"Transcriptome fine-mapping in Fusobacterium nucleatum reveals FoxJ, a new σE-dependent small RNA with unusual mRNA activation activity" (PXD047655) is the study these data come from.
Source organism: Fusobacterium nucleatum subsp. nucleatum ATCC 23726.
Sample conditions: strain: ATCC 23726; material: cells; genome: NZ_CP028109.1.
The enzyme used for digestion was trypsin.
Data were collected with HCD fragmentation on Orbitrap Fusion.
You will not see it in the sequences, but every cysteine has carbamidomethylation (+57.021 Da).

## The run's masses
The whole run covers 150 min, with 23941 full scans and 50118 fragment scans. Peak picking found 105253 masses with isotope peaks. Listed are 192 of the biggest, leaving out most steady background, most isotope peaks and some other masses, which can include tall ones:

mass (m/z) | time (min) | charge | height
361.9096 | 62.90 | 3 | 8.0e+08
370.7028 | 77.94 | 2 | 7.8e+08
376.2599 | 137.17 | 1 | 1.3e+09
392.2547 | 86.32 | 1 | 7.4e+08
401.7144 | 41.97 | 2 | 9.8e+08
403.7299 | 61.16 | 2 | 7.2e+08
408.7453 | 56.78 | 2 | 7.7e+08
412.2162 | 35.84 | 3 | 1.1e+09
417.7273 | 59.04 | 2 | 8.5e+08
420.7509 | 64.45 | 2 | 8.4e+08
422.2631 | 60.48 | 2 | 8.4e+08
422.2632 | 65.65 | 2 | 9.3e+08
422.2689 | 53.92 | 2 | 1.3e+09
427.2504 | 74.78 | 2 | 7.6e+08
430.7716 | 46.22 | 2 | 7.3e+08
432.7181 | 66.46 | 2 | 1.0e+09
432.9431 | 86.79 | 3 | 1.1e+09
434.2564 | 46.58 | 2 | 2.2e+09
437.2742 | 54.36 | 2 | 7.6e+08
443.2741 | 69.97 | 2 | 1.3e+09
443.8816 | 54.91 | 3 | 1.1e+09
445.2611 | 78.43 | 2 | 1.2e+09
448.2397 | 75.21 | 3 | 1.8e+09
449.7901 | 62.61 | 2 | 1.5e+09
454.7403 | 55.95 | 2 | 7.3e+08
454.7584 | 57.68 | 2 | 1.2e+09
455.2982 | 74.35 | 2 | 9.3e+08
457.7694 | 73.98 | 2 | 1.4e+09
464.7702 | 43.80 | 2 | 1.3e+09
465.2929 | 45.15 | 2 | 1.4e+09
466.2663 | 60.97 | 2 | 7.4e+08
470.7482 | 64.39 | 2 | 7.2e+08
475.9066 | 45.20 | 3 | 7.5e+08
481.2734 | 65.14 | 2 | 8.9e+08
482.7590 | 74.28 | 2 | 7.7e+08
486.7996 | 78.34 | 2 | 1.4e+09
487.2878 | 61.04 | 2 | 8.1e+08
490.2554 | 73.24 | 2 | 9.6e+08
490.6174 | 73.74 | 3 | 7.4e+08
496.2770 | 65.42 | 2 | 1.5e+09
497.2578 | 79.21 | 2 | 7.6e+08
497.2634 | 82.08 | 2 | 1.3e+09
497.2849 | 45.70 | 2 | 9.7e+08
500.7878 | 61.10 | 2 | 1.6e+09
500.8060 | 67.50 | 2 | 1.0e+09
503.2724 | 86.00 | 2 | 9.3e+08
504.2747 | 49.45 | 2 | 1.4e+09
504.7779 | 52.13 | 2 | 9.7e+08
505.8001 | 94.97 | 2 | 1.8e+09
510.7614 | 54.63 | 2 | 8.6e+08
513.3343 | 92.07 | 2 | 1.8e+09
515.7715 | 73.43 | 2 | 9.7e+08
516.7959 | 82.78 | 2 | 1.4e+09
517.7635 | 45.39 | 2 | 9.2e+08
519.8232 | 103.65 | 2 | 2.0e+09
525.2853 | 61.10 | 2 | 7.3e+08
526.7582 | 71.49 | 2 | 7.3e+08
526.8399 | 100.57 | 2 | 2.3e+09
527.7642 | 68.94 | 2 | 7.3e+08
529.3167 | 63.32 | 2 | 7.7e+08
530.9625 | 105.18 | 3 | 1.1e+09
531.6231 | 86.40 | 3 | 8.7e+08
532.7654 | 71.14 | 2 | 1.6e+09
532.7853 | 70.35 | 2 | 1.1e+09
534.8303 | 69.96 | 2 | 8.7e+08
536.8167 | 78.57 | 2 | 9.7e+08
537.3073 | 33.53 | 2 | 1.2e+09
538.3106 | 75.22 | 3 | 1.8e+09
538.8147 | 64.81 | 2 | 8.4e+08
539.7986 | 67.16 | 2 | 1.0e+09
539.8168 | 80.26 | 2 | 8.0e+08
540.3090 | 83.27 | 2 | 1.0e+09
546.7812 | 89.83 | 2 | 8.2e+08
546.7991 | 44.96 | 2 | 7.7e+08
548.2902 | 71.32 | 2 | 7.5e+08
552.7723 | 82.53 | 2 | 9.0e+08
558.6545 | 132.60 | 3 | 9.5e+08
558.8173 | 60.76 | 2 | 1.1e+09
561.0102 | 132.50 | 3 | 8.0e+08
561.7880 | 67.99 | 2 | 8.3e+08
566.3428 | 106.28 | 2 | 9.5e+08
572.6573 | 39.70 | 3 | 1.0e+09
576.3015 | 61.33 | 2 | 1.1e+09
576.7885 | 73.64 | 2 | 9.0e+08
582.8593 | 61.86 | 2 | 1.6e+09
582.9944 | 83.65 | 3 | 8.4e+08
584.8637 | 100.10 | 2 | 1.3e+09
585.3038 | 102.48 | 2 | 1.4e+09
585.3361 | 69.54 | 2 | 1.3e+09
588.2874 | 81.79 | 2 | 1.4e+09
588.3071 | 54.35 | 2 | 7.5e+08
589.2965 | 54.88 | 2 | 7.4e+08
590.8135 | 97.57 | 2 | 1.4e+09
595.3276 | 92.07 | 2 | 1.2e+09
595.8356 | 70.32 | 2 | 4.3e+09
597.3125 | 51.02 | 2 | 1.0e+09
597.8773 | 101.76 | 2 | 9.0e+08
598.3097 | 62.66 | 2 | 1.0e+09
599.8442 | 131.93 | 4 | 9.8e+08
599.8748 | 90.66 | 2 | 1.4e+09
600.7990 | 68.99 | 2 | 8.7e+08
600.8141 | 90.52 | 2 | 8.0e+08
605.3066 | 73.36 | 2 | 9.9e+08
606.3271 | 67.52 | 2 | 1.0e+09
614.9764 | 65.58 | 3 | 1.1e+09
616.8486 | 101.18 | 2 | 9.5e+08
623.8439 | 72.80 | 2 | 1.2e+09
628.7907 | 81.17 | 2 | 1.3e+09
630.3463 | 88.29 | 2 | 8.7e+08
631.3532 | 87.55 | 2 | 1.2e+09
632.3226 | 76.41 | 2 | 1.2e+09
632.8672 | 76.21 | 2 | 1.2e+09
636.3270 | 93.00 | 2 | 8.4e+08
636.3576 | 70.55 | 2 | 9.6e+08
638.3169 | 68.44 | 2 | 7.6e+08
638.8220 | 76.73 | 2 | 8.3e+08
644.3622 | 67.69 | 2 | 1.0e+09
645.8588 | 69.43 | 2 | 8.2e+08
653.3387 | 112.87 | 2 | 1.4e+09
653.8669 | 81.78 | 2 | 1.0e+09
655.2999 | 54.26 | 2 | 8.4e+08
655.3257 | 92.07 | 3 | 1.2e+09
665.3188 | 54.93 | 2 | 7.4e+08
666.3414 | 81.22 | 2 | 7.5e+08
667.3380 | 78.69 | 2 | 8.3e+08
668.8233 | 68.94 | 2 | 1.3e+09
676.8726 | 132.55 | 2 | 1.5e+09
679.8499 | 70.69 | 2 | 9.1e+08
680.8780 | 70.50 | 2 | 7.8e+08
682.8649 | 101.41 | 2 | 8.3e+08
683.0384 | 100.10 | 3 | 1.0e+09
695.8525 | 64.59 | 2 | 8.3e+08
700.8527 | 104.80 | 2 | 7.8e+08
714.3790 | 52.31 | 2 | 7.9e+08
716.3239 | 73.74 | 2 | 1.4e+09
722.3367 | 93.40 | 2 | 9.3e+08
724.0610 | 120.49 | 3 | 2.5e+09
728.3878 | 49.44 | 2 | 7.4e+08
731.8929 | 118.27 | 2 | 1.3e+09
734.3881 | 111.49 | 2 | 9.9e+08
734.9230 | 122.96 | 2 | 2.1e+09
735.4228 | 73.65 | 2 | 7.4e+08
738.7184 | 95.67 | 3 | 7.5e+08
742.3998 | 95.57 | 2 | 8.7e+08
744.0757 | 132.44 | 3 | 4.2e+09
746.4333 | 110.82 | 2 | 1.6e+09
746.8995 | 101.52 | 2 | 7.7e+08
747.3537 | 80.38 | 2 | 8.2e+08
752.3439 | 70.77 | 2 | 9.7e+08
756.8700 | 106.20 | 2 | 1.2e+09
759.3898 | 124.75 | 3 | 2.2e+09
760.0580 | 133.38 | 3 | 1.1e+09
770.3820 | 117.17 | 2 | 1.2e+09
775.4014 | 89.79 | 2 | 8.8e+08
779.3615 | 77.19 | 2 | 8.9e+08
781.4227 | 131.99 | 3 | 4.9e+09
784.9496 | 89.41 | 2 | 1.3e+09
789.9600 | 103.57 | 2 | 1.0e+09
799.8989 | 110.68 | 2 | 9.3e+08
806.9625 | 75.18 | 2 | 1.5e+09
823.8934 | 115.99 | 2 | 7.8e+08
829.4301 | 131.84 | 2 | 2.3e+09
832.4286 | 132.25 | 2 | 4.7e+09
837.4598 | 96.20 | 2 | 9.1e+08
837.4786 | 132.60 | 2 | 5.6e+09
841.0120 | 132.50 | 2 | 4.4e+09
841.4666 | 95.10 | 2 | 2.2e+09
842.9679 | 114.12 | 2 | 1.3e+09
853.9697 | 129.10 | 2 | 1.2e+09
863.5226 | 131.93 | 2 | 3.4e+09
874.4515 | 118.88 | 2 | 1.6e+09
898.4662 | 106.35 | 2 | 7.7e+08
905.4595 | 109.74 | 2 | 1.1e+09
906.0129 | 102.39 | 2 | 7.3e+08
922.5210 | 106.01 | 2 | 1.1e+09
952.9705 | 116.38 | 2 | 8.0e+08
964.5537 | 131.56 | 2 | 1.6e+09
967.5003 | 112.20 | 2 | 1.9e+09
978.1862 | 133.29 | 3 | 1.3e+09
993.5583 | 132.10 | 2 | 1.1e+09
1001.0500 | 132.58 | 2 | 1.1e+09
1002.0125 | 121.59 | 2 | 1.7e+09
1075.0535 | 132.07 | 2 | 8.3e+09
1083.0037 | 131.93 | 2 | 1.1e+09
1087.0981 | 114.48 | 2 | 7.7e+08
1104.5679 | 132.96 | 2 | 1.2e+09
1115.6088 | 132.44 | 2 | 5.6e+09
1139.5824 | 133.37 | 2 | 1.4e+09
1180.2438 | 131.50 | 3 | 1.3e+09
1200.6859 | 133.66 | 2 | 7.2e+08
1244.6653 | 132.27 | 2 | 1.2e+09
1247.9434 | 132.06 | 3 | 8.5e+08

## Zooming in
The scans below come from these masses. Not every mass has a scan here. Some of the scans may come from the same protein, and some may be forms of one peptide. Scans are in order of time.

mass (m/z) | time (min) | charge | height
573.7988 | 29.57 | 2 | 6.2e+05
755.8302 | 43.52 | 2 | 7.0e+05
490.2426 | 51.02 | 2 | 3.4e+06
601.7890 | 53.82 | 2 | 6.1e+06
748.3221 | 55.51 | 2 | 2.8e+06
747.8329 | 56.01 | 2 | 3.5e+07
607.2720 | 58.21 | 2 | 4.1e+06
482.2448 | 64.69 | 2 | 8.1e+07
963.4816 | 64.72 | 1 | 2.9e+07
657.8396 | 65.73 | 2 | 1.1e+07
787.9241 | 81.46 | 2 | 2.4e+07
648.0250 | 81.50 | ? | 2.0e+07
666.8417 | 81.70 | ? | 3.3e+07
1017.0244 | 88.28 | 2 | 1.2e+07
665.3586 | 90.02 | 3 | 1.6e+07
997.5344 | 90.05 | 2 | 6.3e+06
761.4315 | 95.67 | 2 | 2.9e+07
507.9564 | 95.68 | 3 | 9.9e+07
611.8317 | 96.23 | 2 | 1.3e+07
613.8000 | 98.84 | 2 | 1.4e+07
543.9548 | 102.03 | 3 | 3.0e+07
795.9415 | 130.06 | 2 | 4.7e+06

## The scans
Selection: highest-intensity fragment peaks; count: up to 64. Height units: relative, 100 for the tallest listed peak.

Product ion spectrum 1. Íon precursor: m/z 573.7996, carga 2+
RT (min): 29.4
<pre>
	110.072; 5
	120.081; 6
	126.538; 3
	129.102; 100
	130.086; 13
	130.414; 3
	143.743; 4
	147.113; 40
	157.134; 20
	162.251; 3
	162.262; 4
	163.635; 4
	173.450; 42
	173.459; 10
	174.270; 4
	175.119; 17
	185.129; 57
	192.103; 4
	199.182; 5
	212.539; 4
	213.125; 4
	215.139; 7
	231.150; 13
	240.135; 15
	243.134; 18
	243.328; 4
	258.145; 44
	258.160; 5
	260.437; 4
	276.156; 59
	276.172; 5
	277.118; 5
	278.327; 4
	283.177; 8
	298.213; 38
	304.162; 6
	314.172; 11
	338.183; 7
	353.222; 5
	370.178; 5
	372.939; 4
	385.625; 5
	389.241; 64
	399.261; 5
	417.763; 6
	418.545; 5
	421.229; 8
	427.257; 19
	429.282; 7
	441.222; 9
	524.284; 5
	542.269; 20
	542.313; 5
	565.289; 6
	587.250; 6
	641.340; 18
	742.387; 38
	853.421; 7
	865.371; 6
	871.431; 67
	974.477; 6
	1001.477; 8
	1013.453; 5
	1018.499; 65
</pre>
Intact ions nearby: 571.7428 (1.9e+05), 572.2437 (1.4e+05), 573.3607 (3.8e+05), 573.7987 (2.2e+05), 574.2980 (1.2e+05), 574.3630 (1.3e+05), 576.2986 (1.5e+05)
Putative IDs:
#1 KFETVTHER | 99%
Annotated peaks: y(1) (175.119), y(2) (304.162), y(3) (441.222), y(4) (542.269), y(5) (641.340), y(6) (742.387), y(7) (871.431), y(8) (1018.499), b(2) (276.172), y(7)-H2O (853.421), y(8)-NH3 (1001.477), b(2)-H2O (258.160), p-NH3++ (565.289), int. VTH (338.183), imm H (110.072), imm F (120.081)

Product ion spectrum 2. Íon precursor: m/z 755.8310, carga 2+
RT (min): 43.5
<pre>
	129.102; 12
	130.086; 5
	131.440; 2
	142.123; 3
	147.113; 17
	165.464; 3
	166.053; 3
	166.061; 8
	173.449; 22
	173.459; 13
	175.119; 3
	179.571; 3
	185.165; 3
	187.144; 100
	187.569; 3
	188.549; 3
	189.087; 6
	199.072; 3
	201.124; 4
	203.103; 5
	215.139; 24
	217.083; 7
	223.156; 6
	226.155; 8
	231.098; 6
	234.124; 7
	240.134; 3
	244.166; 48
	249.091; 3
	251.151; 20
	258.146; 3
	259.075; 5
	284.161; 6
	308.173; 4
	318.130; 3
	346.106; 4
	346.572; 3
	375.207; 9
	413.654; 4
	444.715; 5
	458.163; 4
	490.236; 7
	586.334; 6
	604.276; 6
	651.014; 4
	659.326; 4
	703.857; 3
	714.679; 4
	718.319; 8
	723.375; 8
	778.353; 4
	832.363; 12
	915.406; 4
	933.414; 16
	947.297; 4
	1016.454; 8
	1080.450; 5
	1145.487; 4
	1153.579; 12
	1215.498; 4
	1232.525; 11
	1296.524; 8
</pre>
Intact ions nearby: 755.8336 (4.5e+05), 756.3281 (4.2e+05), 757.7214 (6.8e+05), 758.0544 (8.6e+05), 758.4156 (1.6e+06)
Putative IDs:
#1 TLSEM(+15.99)TNNNDMPK | 99%
Annotated peaks: y(1) (147.113), y(2) (244.166), y(3) (375.207), y(4) (490.236), y(5) (604.276), y(6) (718.319), y(7) (832.363), y(8) (933.414), y(9) (1080.450), y(11) (1296.524), b(2) (215.139), y(1)-H2O (129.102), y(1)-NH3 (130.086), y(2)-H2O (226.155), y(8)-H2O (915.406), y(9)-CH4SO (1016.454), y(10)-CH4SO (1145.487), y(11)-CH4SO (1232.525), b(3)-H2O (284.161), a(2) (187.144), int. SE-CO (189.087), int. SE-H2O (199.072), int. LS (201.124), int. SE (217.083), int. M(+15.99)T (249.091), int. NNND (458.163)

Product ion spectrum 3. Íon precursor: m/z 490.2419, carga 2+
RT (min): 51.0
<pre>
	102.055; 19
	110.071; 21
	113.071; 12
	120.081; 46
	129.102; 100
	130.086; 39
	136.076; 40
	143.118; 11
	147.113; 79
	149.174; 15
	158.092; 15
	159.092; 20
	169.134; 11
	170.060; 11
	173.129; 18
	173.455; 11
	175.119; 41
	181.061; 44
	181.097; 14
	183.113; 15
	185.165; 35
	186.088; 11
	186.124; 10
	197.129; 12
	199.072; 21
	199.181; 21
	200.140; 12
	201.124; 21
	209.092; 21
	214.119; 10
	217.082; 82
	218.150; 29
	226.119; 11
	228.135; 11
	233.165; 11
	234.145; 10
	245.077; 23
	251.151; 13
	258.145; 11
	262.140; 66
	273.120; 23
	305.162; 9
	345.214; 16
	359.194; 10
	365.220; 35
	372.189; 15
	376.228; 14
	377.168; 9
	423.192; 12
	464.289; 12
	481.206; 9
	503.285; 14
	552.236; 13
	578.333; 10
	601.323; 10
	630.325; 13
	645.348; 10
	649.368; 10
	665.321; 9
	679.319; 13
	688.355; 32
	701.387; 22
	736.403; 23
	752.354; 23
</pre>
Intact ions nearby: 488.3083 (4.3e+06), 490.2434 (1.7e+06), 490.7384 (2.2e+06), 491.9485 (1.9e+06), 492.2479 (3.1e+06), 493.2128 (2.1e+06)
Putative IDs:
#1 GGLSLEM(+15.99)EK | 99%
Annotated peaks: y(1) (147.113), y(3) (423.192), y(4) (552.236), y(5) (665.321), y(6) (752.354), b(3) (228.135), y(1)-H2O (129.102), y(1)-NH3 (130.086), y(2)-H2O (258.145), y(3)-CH4SO (359.194), y(5)-CH4SO (601.323), y(6)-CH4SO (688.355), a(3) (200.140), imm E (102.055)
Probable co-eluting peptide: DESANVFAK (2+), giving y(2) (218.150), b(2) (245.077), y(3) (365.220), y(4) (464.289), y(5) (578.333), y(6) (649.368), y(7) (736.403)

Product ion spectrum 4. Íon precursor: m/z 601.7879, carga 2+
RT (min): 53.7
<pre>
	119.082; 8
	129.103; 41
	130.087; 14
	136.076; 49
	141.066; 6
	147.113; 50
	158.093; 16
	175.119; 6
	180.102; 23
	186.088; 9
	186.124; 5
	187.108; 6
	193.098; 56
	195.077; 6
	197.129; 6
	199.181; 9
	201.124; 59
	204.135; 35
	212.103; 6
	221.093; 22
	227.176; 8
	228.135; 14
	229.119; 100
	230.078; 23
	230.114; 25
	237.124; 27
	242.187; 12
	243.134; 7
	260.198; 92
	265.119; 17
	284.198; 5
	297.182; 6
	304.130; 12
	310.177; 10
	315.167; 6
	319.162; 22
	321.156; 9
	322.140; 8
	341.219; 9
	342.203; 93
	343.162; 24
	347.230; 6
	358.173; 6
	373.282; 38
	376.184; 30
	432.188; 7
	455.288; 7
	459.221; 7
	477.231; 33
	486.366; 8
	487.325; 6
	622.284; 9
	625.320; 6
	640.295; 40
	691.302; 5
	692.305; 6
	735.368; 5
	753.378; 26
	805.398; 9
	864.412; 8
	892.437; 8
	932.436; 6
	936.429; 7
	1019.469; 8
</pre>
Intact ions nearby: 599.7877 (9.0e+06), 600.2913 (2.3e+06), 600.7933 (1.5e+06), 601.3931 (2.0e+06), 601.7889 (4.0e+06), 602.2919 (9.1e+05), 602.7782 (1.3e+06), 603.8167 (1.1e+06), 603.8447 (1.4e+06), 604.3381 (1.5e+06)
Putative IDs:
#1 GYTQIYTGN(+0.98)GK | 99%
Annotated peaks: y(1) (147.113), y(2) (204.135), y(3) (319.162), y(4) (376.184), y(5) (477.231), y(6) (640.295), y(7) (753.378), b(2) (221.093), b(3) (322.140), y(1)-H2O (129.103), y(1)-NH3 (130.087), y(2)-H2O (186.124), y(2)-NH3 (187.108), y(4)-H2O (358.173), y(5)-H2O (459.221), y(5)-H2O++ (230.114), y(6)-H2O (622.284), y(7)-H2O (735.368), y(8)-NH3 (864.412), b(3)-H2O (304.130), b(4)-H2O (432.188), a(2) (193.098), int. GN(+0.98)G (230.078), imm Y (136.076)

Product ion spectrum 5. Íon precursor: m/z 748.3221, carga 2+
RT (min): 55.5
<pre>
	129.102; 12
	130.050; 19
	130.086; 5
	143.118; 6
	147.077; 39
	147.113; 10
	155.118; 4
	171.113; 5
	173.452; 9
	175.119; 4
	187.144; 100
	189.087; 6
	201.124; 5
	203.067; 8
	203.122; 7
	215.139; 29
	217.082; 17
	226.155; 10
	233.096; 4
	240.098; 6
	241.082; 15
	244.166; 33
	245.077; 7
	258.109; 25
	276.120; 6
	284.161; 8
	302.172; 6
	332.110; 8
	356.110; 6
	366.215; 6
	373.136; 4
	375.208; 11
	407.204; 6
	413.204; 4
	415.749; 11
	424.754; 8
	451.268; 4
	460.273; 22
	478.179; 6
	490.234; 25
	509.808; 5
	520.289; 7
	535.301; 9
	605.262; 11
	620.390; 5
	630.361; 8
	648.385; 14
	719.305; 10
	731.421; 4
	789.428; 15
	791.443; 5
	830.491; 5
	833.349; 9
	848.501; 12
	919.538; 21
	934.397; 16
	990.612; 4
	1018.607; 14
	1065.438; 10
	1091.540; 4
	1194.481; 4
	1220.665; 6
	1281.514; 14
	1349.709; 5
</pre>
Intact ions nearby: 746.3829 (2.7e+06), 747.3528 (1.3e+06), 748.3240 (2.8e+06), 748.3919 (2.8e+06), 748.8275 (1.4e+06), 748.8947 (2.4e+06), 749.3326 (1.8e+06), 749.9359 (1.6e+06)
Relative to scan 2, this peptide measures about 15.02 Da lighter. Shared peaks include that scan's b(2), y(1), y(2), y(3) and y(4). Shifted by that mass: scan 2's y(9) to 1065.438, y(11) to 1281.514.
Putative IDs:
#1 TLSEMTNNN(+0.98)DMPK | 95%
Annotated peaks: y(1) (147.113), y(2) (244.166), y(3) (375.208), y(4) (490.234), y(5) (605.262), y(6) (719.305), y(7) (833.349), y(8) (934.397), y(9) (1065.438), y(10) (1194.481), y(11) (1281.514), b(2) (215.139), b(3) (302.172), y(1)-H2O (129.102), y(1)-NH3 (130.086), y(2)-H2O (226.155), b(3)-H2O (284.161), b(4)-H2O (413.204), a(2) (187.144), int. SE-CO (189.087), int. LS (201.124), int. SE (217.082), int. MT (233.096)

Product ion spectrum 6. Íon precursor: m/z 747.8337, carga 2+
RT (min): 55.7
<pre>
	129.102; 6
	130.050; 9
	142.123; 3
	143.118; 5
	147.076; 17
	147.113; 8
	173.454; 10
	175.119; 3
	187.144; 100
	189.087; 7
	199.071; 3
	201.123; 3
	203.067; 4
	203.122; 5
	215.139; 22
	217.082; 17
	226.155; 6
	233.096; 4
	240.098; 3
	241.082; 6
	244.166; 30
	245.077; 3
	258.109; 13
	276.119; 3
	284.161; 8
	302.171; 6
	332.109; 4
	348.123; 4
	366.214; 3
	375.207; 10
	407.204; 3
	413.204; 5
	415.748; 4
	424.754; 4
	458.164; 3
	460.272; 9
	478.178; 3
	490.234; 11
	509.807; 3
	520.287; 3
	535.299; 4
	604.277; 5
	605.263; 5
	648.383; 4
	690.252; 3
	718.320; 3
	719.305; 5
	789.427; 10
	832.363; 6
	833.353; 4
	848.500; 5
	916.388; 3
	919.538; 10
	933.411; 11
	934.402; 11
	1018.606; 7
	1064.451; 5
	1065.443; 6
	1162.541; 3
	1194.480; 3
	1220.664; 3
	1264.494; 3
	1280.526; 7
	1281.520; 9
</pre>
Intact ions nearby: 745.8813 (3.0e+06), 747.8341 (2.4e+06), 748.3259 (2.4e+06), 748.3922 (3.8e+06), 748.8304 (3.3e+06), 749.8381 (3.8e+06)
Relative to scan 5, the neutral mass is about 0.98 Da lighter. Recurring here: that scan's b(2), b(3), y(1), y(2), y(3) and y(4). Moved by the same mass: scan 5's y(5) to 604.277, y(6) to 718.320, y(7) to 832.363, y(8) to 933.411, y(9) to 1064.451.
Putative IDs:
#1 TLSEMTNNNDMPK | 99%
Annotated peaks: y(1) (147.113), y(2) (244.166), y(3) (375.207), y(4) (490.234), y(5) (604.277), y(6) (718.320), y(7) (832.363), y(8) (933.411), y(9) (1064.451), y(11) (1280.526), b(2) (215.139), b(3) (302.171), y(1)-H2O (129.102), y(8)-NH3 (916.388), b(3)-H2O (284.161), b(4)-H2O (413.204), a(2) (187.144), int. SE-CO (189.087), int. SE-H2O (199.071), int. LS (201.123), int. SE (217.082), int. MT (233.096), int. SEM (348.123), int. NNND (458.164), y(11) 13C (1281.520)
Probable co-eluting peptide: KPTAHITVAVSDEQ (2+), giving y(1) (147.076), b(2) (226.155), y(2) (276.119), y(4) (478.178), b(5) (535.299), b(6) (648.383), b(8) (848.500), b(9) (919.538), b(10) (1018.606), b(12) (1220.664)

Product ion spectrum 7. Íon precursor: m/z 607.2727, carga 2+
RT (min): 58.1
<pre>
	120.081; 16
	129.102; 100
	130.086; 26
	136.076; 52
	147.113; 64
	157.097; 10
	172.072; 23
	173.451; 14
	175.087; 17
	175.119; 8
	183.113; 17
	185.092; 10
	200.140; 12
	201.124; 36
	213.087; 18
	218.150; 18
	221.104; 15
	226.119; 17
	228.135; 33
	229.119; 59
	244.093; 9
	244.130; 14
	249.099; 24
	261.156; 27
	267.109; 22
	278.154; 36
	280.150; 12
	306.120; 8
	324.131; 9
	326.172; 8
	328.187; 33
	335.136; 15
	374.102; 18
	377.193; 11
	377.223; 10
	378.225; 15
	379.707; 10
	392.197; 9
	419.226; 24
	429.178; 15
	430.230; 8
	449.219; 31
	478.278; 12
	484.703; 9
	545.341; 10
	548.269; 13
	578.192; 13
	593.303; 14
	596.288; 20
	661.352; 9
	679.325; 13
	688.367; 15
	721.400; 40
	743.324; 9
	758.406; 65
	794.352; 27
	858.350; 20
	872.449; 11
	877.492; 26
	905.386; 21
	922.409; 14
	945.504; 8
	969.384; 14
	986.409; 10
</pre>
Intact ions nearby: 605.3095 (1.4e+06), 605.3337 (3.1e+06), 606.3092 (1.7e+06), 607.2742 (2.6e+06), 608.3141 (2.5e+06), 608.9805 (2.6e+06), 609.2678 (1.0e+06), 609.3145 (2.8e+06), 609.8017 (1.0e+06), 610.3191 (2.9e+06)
Putative IDs:
#1 AGVQDM(+15.99)FGMNK | 99%
Annotated peaks: y(1) (147.113), y(2) (261.156), y(3) (392.197), y(4) (449.219), y(5) (596.288), y(6) (743.324), y(7) (858.350), y(8) (986.409), b(3) (228.135), y(1)-H2O (129.102), y(1)-NH3 (130.086), y(2)-NH3 (244.130), y(6)-CH4SO (679.325), y(7)-CH4SO (794.352), y(8)-CH4SO (922.409), y(8)-NH3 (969.384), y(8)-H2O++ (484.703), a(3) (200.140), imm F (120.081)

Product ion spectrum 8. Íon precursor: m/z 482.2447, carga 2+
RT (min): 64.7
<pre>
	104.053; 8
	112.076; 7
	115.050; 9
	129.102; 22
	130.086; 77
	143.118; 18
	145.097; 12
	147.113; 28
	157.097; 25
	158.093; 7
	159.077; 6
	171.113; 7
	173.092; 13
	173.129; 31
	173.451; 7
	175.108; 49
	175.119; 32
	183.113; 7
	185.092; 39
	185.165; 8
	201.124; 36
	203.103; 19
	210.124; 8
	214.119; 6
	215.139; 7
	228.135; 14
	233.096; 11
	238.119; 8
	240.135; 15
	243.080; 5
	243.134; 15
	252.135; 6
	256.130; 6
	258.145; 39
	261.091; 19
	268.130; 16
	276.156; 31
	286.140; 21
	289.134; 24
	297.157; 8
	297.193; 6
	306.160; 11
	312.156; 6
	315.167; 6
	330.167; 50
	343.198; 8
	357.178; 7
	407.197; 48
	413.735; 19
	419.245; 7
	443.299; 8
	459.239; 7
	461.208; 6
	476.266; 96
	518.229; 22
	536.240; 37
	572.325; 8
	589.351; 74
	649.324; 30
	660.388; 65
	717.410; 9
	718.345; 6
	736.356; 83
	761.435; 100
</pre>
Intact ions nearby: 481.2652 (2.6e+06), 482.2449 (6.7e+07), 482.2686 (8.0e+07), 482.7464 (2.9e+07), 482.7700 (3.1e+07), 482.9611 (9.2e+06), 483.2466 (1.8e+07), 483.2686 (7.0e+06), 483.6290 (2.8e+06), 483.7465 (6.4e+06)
Relative to scan 3, the neutral mass is about 15.99 Da lighter. Recurring here: scan 3's b(3) and y(1). Moved by the same mass: that scan's y(3) to 407.197, y(4) to 536.240, y(5) to 649.324, y(6) to 736.356.
Putative IDs:
#1 GGLSLEMEK | 99%
Annotated peaks: y(1) (147.113), y(2) (276.156), y(3) (407.197), y(4) (536.240), y(5) (649.324), y(6) (736.356), b(2) (115.050), b(3) (228.135), b(4) (315.167), y(1)-H2O (129.102), y(1)-NH3 (130.086), y(2)-H2O (258.145), y(4)-H2O (518.229), y(6)-H2O (718.345), b(3)-H2O (210.124), b(4)-H2O (297.157), int. SLE-H2O (312.156), int. SLE (330.167), int. SLEM (461.208), imm M (104.053)
Probable co-eluting peptide: TTTALGIMR (2+), giving y(1) (175.119), b(2) (203.103), y(2) (306.160), y(3) (419.245), y(4) (476.266), y(5) (589.351), y(6) (660.388), y(7) (761.435)

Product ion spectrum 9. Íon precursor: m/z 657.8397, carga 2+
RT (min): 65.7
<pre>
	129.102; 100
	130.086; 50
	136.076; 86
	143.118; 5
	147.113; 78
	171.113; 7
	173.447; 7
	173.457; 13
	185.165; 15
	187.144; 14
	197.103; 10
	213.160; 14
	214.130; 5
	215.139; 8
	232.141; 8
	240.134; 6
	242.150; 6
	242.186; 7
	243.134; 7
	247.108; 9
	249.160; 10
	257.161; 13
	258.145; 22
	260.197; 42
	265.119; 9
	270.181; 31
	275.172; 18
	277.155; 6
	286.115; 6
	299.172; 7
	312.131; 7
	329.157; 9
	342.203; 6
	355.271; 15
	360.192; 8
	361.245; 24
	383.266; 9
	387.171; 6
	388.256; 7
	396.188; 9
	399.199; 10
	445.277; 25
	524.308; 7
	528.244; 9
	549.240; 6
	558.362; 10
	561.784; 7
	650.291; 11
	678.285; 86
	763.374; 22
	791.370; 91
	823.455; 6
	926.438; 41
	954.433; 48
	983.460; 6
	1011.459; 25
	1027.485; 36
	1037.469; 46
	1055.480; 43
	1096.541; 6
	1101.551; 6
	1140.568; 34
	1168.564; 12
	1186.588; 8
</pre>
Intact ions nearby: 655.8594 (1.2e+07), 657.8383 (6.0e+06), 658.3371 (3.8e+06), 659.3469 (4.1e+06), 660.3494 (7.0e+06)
Putative IDs:
#1 GRDYGELYTLK | 99%
Annotated peaks: y(1) (147.113), y(2) (260.197), y(3) (361.245), y(4) (524.308), y(7) (823.455), y(9) (1101.551), b(2) (214.130), b(3) (329.157), b(5) (549.240), b(6) (678.285), b(7) (791.370), b(7)++ (396.188), b(8) (954.433), b(9) (1055.480), b(9)++ (528.244), b(10) (1168.564), y(1)-H2O (129.102), y(1)-NH3 (130.086), y(2)-H2O (242.186), b(2)-NH3 (197.103), b(3)-NH3 (312.131), b(9)-H2O (1037.469), a(6) (650.291), a(7) (763.374), a(8) (926.438), a(9) (1027.485), a(10) (1140.568), int. TL-CO (187.144), int. TL (215.139), int. EL (243.134), int. YT-H2O (247.108), int. LY-CO (249.160), int. YT (265.119), int. LY (277.155), imm Y (136.076)

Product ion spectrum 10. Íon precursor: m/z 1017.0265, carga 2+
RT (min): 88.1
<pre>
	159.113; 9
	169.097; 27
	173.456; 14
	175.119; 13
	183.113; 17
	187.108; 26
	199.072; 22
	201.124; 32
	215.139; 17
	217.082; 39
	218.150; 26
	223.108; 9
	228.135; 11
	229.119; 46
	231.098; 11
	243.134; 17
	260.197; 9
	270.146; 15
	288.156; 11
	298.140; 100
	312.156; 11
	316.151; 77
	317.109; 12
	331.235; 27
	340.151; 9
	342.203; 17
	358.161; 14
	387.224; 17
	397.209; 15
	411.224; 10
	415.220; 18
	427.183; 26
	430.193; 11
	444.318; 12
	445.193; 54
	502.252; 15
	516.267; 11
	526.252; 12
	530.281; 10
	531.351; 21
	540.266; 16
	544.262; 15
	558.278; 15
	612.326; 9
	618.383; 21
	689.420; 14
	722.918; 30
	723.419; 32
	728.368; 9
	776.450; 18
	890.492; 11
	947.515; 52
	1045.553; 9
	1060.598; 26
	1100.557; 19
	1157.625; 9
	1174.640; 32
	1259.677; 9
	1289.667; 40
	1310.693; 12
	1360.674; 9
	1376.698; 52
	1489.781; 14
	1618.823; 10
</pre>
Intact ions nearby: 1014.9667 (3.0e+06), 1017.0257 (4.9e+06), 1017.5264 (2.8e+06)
Putative IDs:
#1 VSEVELSN(+0.98)NIGNSASSLLAK | 98%
Annotated peaks: y(2) (218.150), y(3) (331.235), y(4) (444.318), y(5) (531.351), y(6) (618.383), y(7) (689.420), y(8) (776.450), y(9) (890.492), y(10) (947.515), y(11) (1060.598), y(12) (1174.640), y(13) (1289.667), y(14) (1376.698), y(15) (1489.781), y(16) (1618.823), b(2) (187.108), b(3) (316.151), b(4) (415.220), b(5) (544.262), y(2)-NH3 (201.124), y(12)-NH3 (1157.625), b(2)-H2O (169.097), b(3)-H2O (298.140), b(4)-H2O (397.209), b(5)-H2O (526.252), a(2) (159.113), a(3) (288.156), a(4) (387.224), a(5) (516.267), int. SE-H2O (199.072), int. EL-CO (215.139), int. SE (217.082), int. NI (228.135), int. EV (229.119), int. EL (243.134), int. SN(+0.98)N (317.109), int. EVE-H2O (340.151), int. VEL (342.203), int. EVE (358.161), int. LSN(+0.98)N (430.193), int. SEVE (445.193)

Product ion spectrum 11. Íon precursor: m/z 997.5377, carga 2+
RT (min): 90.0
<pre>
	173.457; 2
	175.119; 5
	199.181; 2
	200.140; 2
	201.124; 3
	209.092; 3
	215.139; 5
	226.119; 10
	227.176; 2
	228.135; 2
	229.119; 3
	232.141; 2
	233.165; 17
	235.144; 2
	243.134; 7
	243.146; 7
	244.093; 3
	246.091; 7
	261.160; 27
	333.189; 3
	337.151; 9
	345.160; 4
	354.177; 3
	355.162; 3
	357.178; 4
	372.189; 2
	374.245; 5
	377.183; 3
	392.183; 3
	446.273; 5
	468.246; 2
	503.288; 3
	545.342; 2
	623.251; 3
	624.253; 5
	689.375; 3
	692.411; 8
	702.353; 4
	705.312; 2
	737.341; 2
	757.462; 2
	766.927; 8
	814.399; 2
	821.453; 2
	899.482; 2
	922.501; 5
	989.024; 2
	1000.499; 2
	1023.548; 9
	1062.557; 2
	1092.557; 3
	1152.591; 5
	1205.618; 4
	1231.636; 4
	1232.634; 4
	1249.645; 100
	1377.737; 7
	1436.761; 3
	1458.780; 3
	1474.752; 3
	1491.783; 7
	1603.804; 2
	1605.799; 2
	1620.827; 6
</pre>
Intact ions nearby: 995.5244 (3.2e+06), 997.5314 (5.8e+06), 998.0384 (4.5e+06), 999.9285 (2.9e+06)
Putative IDs:
#1 FLIENKPETTEFVLTGR | 99%
Annotated peaks: y(1) (175.119), y(2) (232.141), y(3) (333.189), y(4) (446.273), y(5) (545.342), y(6) (692.411), y(7) (821.453), y(8) (922.501), y(9) (1023.548), y(10) (1152.591), y(11) (1249.645), y(12) (1377.737), y(12)++ (689.375), y(13) (1491.783), y(14) (1620.827), b(2) (261.160), b(3) (374.245), b(4) (503.288), y(11)-H2O (1231.636), y(13)-NH3 (1474.752), y(14)-NH3 (1603.804), a(2) (233.165), p-NH3++ (989.024), int. LI-CO (199.181), int. LT (215.139), int. LI (227.176), int. IE (243.134), int. NK (243.146), int. EN (244.093), int. ENK-H2O (354.177), int. IEN (357.178), int. ENK (372.189), int. PETTEF (705.312), y(11)-H2O 13C (1232.634)

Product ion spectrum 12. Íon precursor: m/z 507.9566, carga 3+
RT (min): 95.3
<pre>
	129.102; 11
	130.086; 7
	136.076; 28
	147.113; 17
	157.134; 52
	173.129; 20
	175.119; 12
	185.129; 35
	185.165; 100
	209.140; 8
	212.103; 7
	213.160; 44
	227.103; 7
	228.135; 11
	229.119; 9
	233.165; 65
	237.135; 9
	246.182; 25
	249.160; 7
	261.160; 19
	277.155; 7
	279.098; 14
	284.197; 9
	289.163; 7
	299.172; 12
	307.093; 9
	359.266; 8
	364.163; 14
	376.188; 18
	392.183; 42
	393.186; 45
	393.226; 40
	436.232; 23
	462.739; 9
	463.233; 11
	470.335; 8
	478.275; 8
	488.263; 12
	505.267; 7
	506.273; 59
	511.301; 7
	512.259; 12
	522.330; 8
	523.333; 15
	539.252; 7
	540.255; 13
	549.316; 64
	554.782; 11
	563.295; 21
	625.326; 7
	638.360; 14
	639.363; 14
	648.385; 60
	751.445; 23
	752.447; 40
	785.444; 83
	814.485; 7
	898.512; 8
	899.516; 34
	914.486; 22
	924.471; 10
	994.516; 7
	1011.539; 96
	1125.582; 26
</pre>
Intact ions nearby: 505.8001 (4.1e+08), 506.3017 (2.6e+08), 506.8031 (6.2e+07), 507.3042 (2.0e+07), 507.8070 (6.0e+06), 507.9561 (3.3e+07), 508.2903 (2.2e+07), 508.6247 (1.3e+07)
Putative IDs:
#1 VLAINPEHVLFNR | 99%
Annotated peaks: y(1) (175.119), y(2) (289.163), y(3) (436.232), y(4) (549.316), y(5) (648.385), y(6) (785.444), y(6)++ (393.226), y(7) (914.486), y(8) (1011.539), y(8)++ (506.273), y(9) (1125.582), y(9)++ (563.295), b(2) (213.160), b(3) (284.197), y(8)-NH3 (994.516), y(9)-NH3++ (554.782), b(9)-H2O++ (478.275), a(2) (185.165), int. LA-CO (157.134), int. LA (185.129), int. HV-CO (209.140), int. NP (212.103), int. PE (227.103), int. IN (228.135), int. LF-CO (233.165), int. HV (237.135), int. LF (261.160), int. AIN (299.172), int. PEH (364.163), int. PEHV (463.233)

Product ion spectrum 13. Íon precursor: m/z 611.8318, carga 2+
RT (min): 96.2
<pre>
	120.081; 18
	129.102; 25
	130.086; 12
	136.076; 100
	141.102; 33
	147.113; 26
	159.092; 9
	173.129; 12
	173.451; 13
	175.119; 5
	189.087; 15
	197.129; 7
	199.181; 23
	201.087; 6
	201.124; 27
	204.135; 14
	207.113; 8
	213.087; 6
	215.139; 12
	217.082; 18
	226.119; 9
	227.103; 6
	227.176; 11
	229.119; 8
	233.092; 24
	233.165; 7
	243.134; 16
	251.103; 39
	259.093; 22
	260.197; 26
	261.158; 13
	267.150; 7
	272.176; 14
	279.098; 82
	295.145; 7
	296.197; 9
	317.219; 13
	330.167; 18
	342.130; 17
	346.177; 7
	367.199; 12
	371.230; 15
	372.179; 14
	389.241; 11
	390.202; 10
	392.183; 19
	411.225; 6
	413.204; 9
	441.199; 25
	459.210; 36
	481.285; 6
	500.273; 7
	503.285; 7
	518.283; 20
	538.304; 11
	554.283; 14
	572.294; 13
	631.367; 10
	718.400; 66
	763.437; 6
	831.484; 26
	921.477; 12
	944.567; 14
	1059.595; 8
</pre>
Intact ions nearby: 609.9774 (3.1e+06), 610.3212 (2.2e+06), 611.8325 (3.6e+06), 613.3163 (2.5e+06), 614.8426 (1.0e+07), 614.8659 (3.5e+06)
Putative IDs:
#1 YDLISIEEIK | 99%
Annotated peaks: y(1) (147.113), y(2) (260.197), y(3) (389.241), y(4) (518.283), y(5) (631.367), y(6) (718.400), y(7) (831.484), y(8) (944.567), y(9) (1059.595), b(2) (279.098), b(3) (392.183), y(1)-H2O (129.102), y(1)-NH3 (130.086), y(3)-H2O (371.230), y(4)-H2O (500.273), a(2) (251.103), int. IS-CO (173.129), int. LI-CO (199.181), int. IS (201.124), int. IE-CO (215.139), int. LI (227.176), int. DL (229.119), int. IE (243.134), int. EE (259.093), int. SIE (330.167), int. IEE (372.179), int. SIEE (459.210), imm Y (136.076)

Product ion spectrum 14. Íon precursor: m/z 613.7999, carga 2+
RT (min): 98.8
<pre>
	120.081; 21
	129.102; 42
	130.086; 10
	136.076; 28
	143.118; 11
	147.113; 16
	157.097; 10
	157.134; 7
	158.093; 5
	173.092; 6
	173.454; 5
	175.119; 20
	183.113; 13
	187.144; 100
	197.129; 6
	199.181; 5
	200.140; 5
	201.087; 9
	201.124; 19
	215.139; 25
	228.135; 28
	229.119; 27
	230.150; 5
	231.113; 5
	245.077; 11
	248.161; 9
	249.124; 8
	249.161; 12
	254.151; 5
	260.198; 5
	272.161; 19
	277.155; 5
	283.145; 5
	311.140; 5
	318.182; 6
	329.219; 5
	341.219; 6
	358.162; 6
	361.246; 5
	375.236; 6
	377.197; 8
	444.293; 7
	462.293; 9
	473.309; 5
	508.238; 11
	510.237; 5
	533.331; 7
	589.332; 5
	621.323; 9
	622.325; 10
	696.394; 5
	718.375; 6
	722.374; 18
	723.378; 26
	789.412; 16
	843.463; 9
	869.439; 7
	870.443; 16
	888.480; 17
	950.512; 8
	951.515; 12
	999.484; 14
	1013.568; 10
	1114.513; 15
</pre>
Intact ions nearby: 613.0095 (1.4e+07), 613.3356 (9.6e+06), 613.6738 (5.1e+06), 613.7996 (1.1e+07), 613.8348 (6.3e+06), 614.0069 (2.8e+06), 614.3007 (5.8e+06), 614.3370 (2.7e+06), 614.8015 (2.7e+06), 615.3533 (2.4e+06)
Putative IDs:
#1 IDEFTLMAMR | 99%
Annotated peaks: y(1) (175.119), y(3) (377.197), y(4) (508.238), y(5) (621.323), y(6) (722.374), y(7) (869.439), b(2) (229.119), b(3) (358.162), y(1)-NH3 (158.093), a(2) (201.124), imm F (120.081)

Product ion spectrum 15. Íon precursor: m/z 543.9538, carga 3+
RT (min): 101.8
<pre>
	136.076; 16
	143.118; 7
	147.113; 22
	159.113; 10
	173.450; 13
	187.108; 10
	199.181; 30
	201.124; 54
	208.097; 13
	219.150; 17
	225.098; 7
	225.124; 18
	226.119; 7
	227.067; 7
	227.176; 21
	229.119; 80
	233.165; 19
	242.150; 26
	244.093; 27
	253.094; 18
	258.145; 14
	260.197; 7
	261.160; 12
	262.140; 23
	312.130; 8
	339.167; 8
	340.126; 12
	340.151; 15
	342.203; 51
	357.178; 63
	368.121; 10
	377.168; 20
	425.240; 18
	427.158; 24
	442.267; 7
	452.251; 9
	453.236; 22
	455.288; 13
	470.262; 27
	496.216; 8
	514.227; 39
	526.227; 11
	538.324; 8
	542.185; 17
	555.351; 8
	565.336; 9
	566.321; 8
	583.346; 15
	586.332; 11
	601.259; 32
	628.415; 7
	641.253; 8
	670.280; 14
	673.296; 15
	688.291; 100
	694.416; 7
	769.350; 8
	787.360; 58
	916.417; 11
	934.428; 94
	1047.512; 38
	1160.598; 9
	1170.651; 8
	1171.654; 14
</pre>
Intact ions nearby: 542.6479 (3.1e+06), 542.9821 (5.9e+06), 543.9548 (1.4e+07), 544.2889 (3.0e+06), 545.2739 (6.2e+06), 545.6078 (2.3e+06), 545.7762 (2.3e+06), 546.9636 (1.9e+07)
Putative IDs:
#1 LQDLLIFVSSHDDK | 95%
Annotated peaks: y(1) (147.113), y(2) (262.140), y(3) (377.168), y(4) (514.227), y(5) (601.259), y(6) (688.291), y(7) (787.360), y(8) (934.428), y(9) (1047.512), y(10) (1160.598), b(2) (242.150), b(3) (357.178), b(4) (470.262), b(5) (583.346), y(4)-H2O (496.216), y(6)-H2O (670.280), y(7)-H2O (769.350), y(8)-H2O (916.417), b(2)-NH3 (225.124), b(3)-H2O (339.167), b(3)-NH3 (340.151), b(4)-H2O (452.251), b(4)-NH3 (453.236), b(5)-H2O (565.336), b(5)-NH3 (566.321), a(4) (442.267), a(5) (555.351), int. VS-CO (159.113), int. VS (187.108), int. LL-CO (199.181), int. DL-CO (201.124), int. SH (225.098), int. LL (227.176), int. DL (229.119), int. IF-CO (233.165), int. QD (244.093), int. HD (253.094), int. IF (261.160), int. SSH (312.130), int. SHD (340.126), int. DLL (342.203), int. HDD (368.121), int. SSHD (427.158), int. DLLI (455.288)

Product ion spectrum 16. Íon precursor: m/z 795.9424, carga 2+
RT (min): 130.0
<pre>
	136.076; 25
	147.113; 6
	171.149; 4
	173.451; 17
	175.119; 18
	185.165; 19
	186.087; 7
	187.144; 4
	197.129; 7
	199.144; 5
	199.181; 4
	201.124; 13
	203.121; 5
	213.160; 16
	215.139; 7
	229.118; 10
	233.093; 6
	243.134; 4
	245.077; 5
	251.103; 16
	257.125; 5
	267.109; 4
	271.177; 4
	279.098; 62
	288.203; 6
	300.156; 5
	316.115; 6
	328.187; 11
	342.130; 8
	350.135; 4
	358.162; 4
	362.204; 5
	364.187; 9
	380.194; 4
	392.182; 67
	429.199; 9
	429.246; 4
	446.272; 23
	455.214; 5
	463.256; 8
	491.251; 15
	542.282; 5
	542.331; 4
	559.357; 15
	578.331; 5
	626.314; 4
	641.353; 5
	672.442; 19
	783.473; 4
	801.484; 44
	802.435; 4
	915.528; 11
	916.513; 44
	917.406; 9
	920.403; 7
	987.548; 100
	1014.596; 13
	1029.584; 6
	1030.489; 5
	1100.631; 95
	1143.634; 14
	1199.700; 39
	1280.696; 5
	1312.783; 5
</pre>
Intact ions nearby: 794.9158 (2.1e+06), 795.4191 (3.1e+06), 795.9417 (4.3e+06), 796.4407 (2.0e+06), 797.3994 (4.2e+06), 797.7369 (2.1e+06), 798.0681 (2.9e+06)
Putative IDs:
#1 YDIVIADEILGTLR | 99%
Annotated peaks: y(1) (175.119), y(2) (288.203), y(4) (446.272), y(5) (559.357), y(6) (672.442), y(7) (801.484), y(8) (916.513), y(9) (987.548), y(10) (1100.631), y(11) (1199.700), y(12) (1312.783), b(2) (279.098), b(3) (392.182), b(4) (491.251), y(2)-NH3 (271.177), y(4)-NH3 (429.246), y(5)-NH3 (542.331), y(7)-H2O (783.473), a(2) (251.103), a(3) (364.187), a(4) (463.256), int. IV-CO (185.165), int. TL-CO (187.144), int. TL-H2O (197.129), int. DI-CO (201.124), int. IV (213.160), int. TL (215.139), int. DI (229.118), int. EI (243.134), int. DE (245.077), int. IAD (300.156), int. ADE (316.115), int. DIV (328.187), int. DEI (358.162), int. IADE (429.199), imm Y (136.076)

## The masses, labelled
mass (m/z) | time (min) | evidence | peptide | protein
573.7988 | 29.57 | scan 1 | KFETVTHER | cobO
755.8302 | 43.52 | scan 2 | TLSEM(+15.99)TNNNDMPK | htpG
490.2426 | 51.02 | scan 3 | GGLSLEM(+15.99)EK | htpG
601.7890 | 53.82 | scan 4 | GYTQIYTGN(+0.98)GK | cobO
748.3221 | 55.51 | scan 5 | TLSEMTNNN(+0.98)DMPK | htpG
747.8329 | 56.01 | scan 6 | TLSEMTNNNDMPK | htpG
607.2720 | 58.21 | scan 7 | AGVQDM(+15.99)FGMNK | htpG
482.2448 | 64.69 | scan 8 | GGLSLEMEK | htpG
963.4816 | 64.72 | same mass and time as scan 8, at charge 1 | GGLSLEMEK | htpG
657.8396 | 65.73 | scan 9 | GRDYGELYTLK | cobO
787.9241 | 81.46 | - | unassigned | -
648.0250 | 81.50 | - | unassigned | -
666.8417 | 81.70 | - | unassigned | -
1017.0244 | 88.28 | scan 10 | VSEVELSN(+0.98)NIGNSASSLLAK | htpG
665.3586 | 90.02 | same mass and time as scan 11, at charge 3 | FLIENKPETTEFVLTGR | cobO
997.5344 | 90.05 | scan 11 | FLIENKPETTEFVLTGR | cobO
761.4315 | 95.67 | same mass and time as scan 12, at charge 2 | VLAINPEHVLFNR | htpG
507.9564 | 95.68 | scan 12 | VLAINPEHVLFNR | htpG
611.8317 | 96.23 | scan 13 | YDLISIEEIK | cobO
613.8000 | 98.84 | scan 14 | IDEFTLMAMR | htpG
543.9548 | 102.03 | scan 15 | LQDLLIFVSSHDDK | htpG
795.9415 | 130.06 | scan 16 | YDIVIADEILGTLR | cobO

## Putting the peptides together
- Scans 1, 4, 9, 11, 13 and 16: 6 peptides of Putative cob(I)yrinic acid a,c-diamide adenosyltransferase (cobO, D5RFR4). These scans cover residues 4-14, 42-61 and 98-138 of its 173 residues.
- Scans 2, 3, 5, 6, 7, 8, 10, 12, 14 and 15: 7 peptides of Chaperone protein HtpG (htpG, Q8RGH4). These scans cover residues 371-381, 384-397, 448-457, 506-547 and 551-563 of its 607 residues.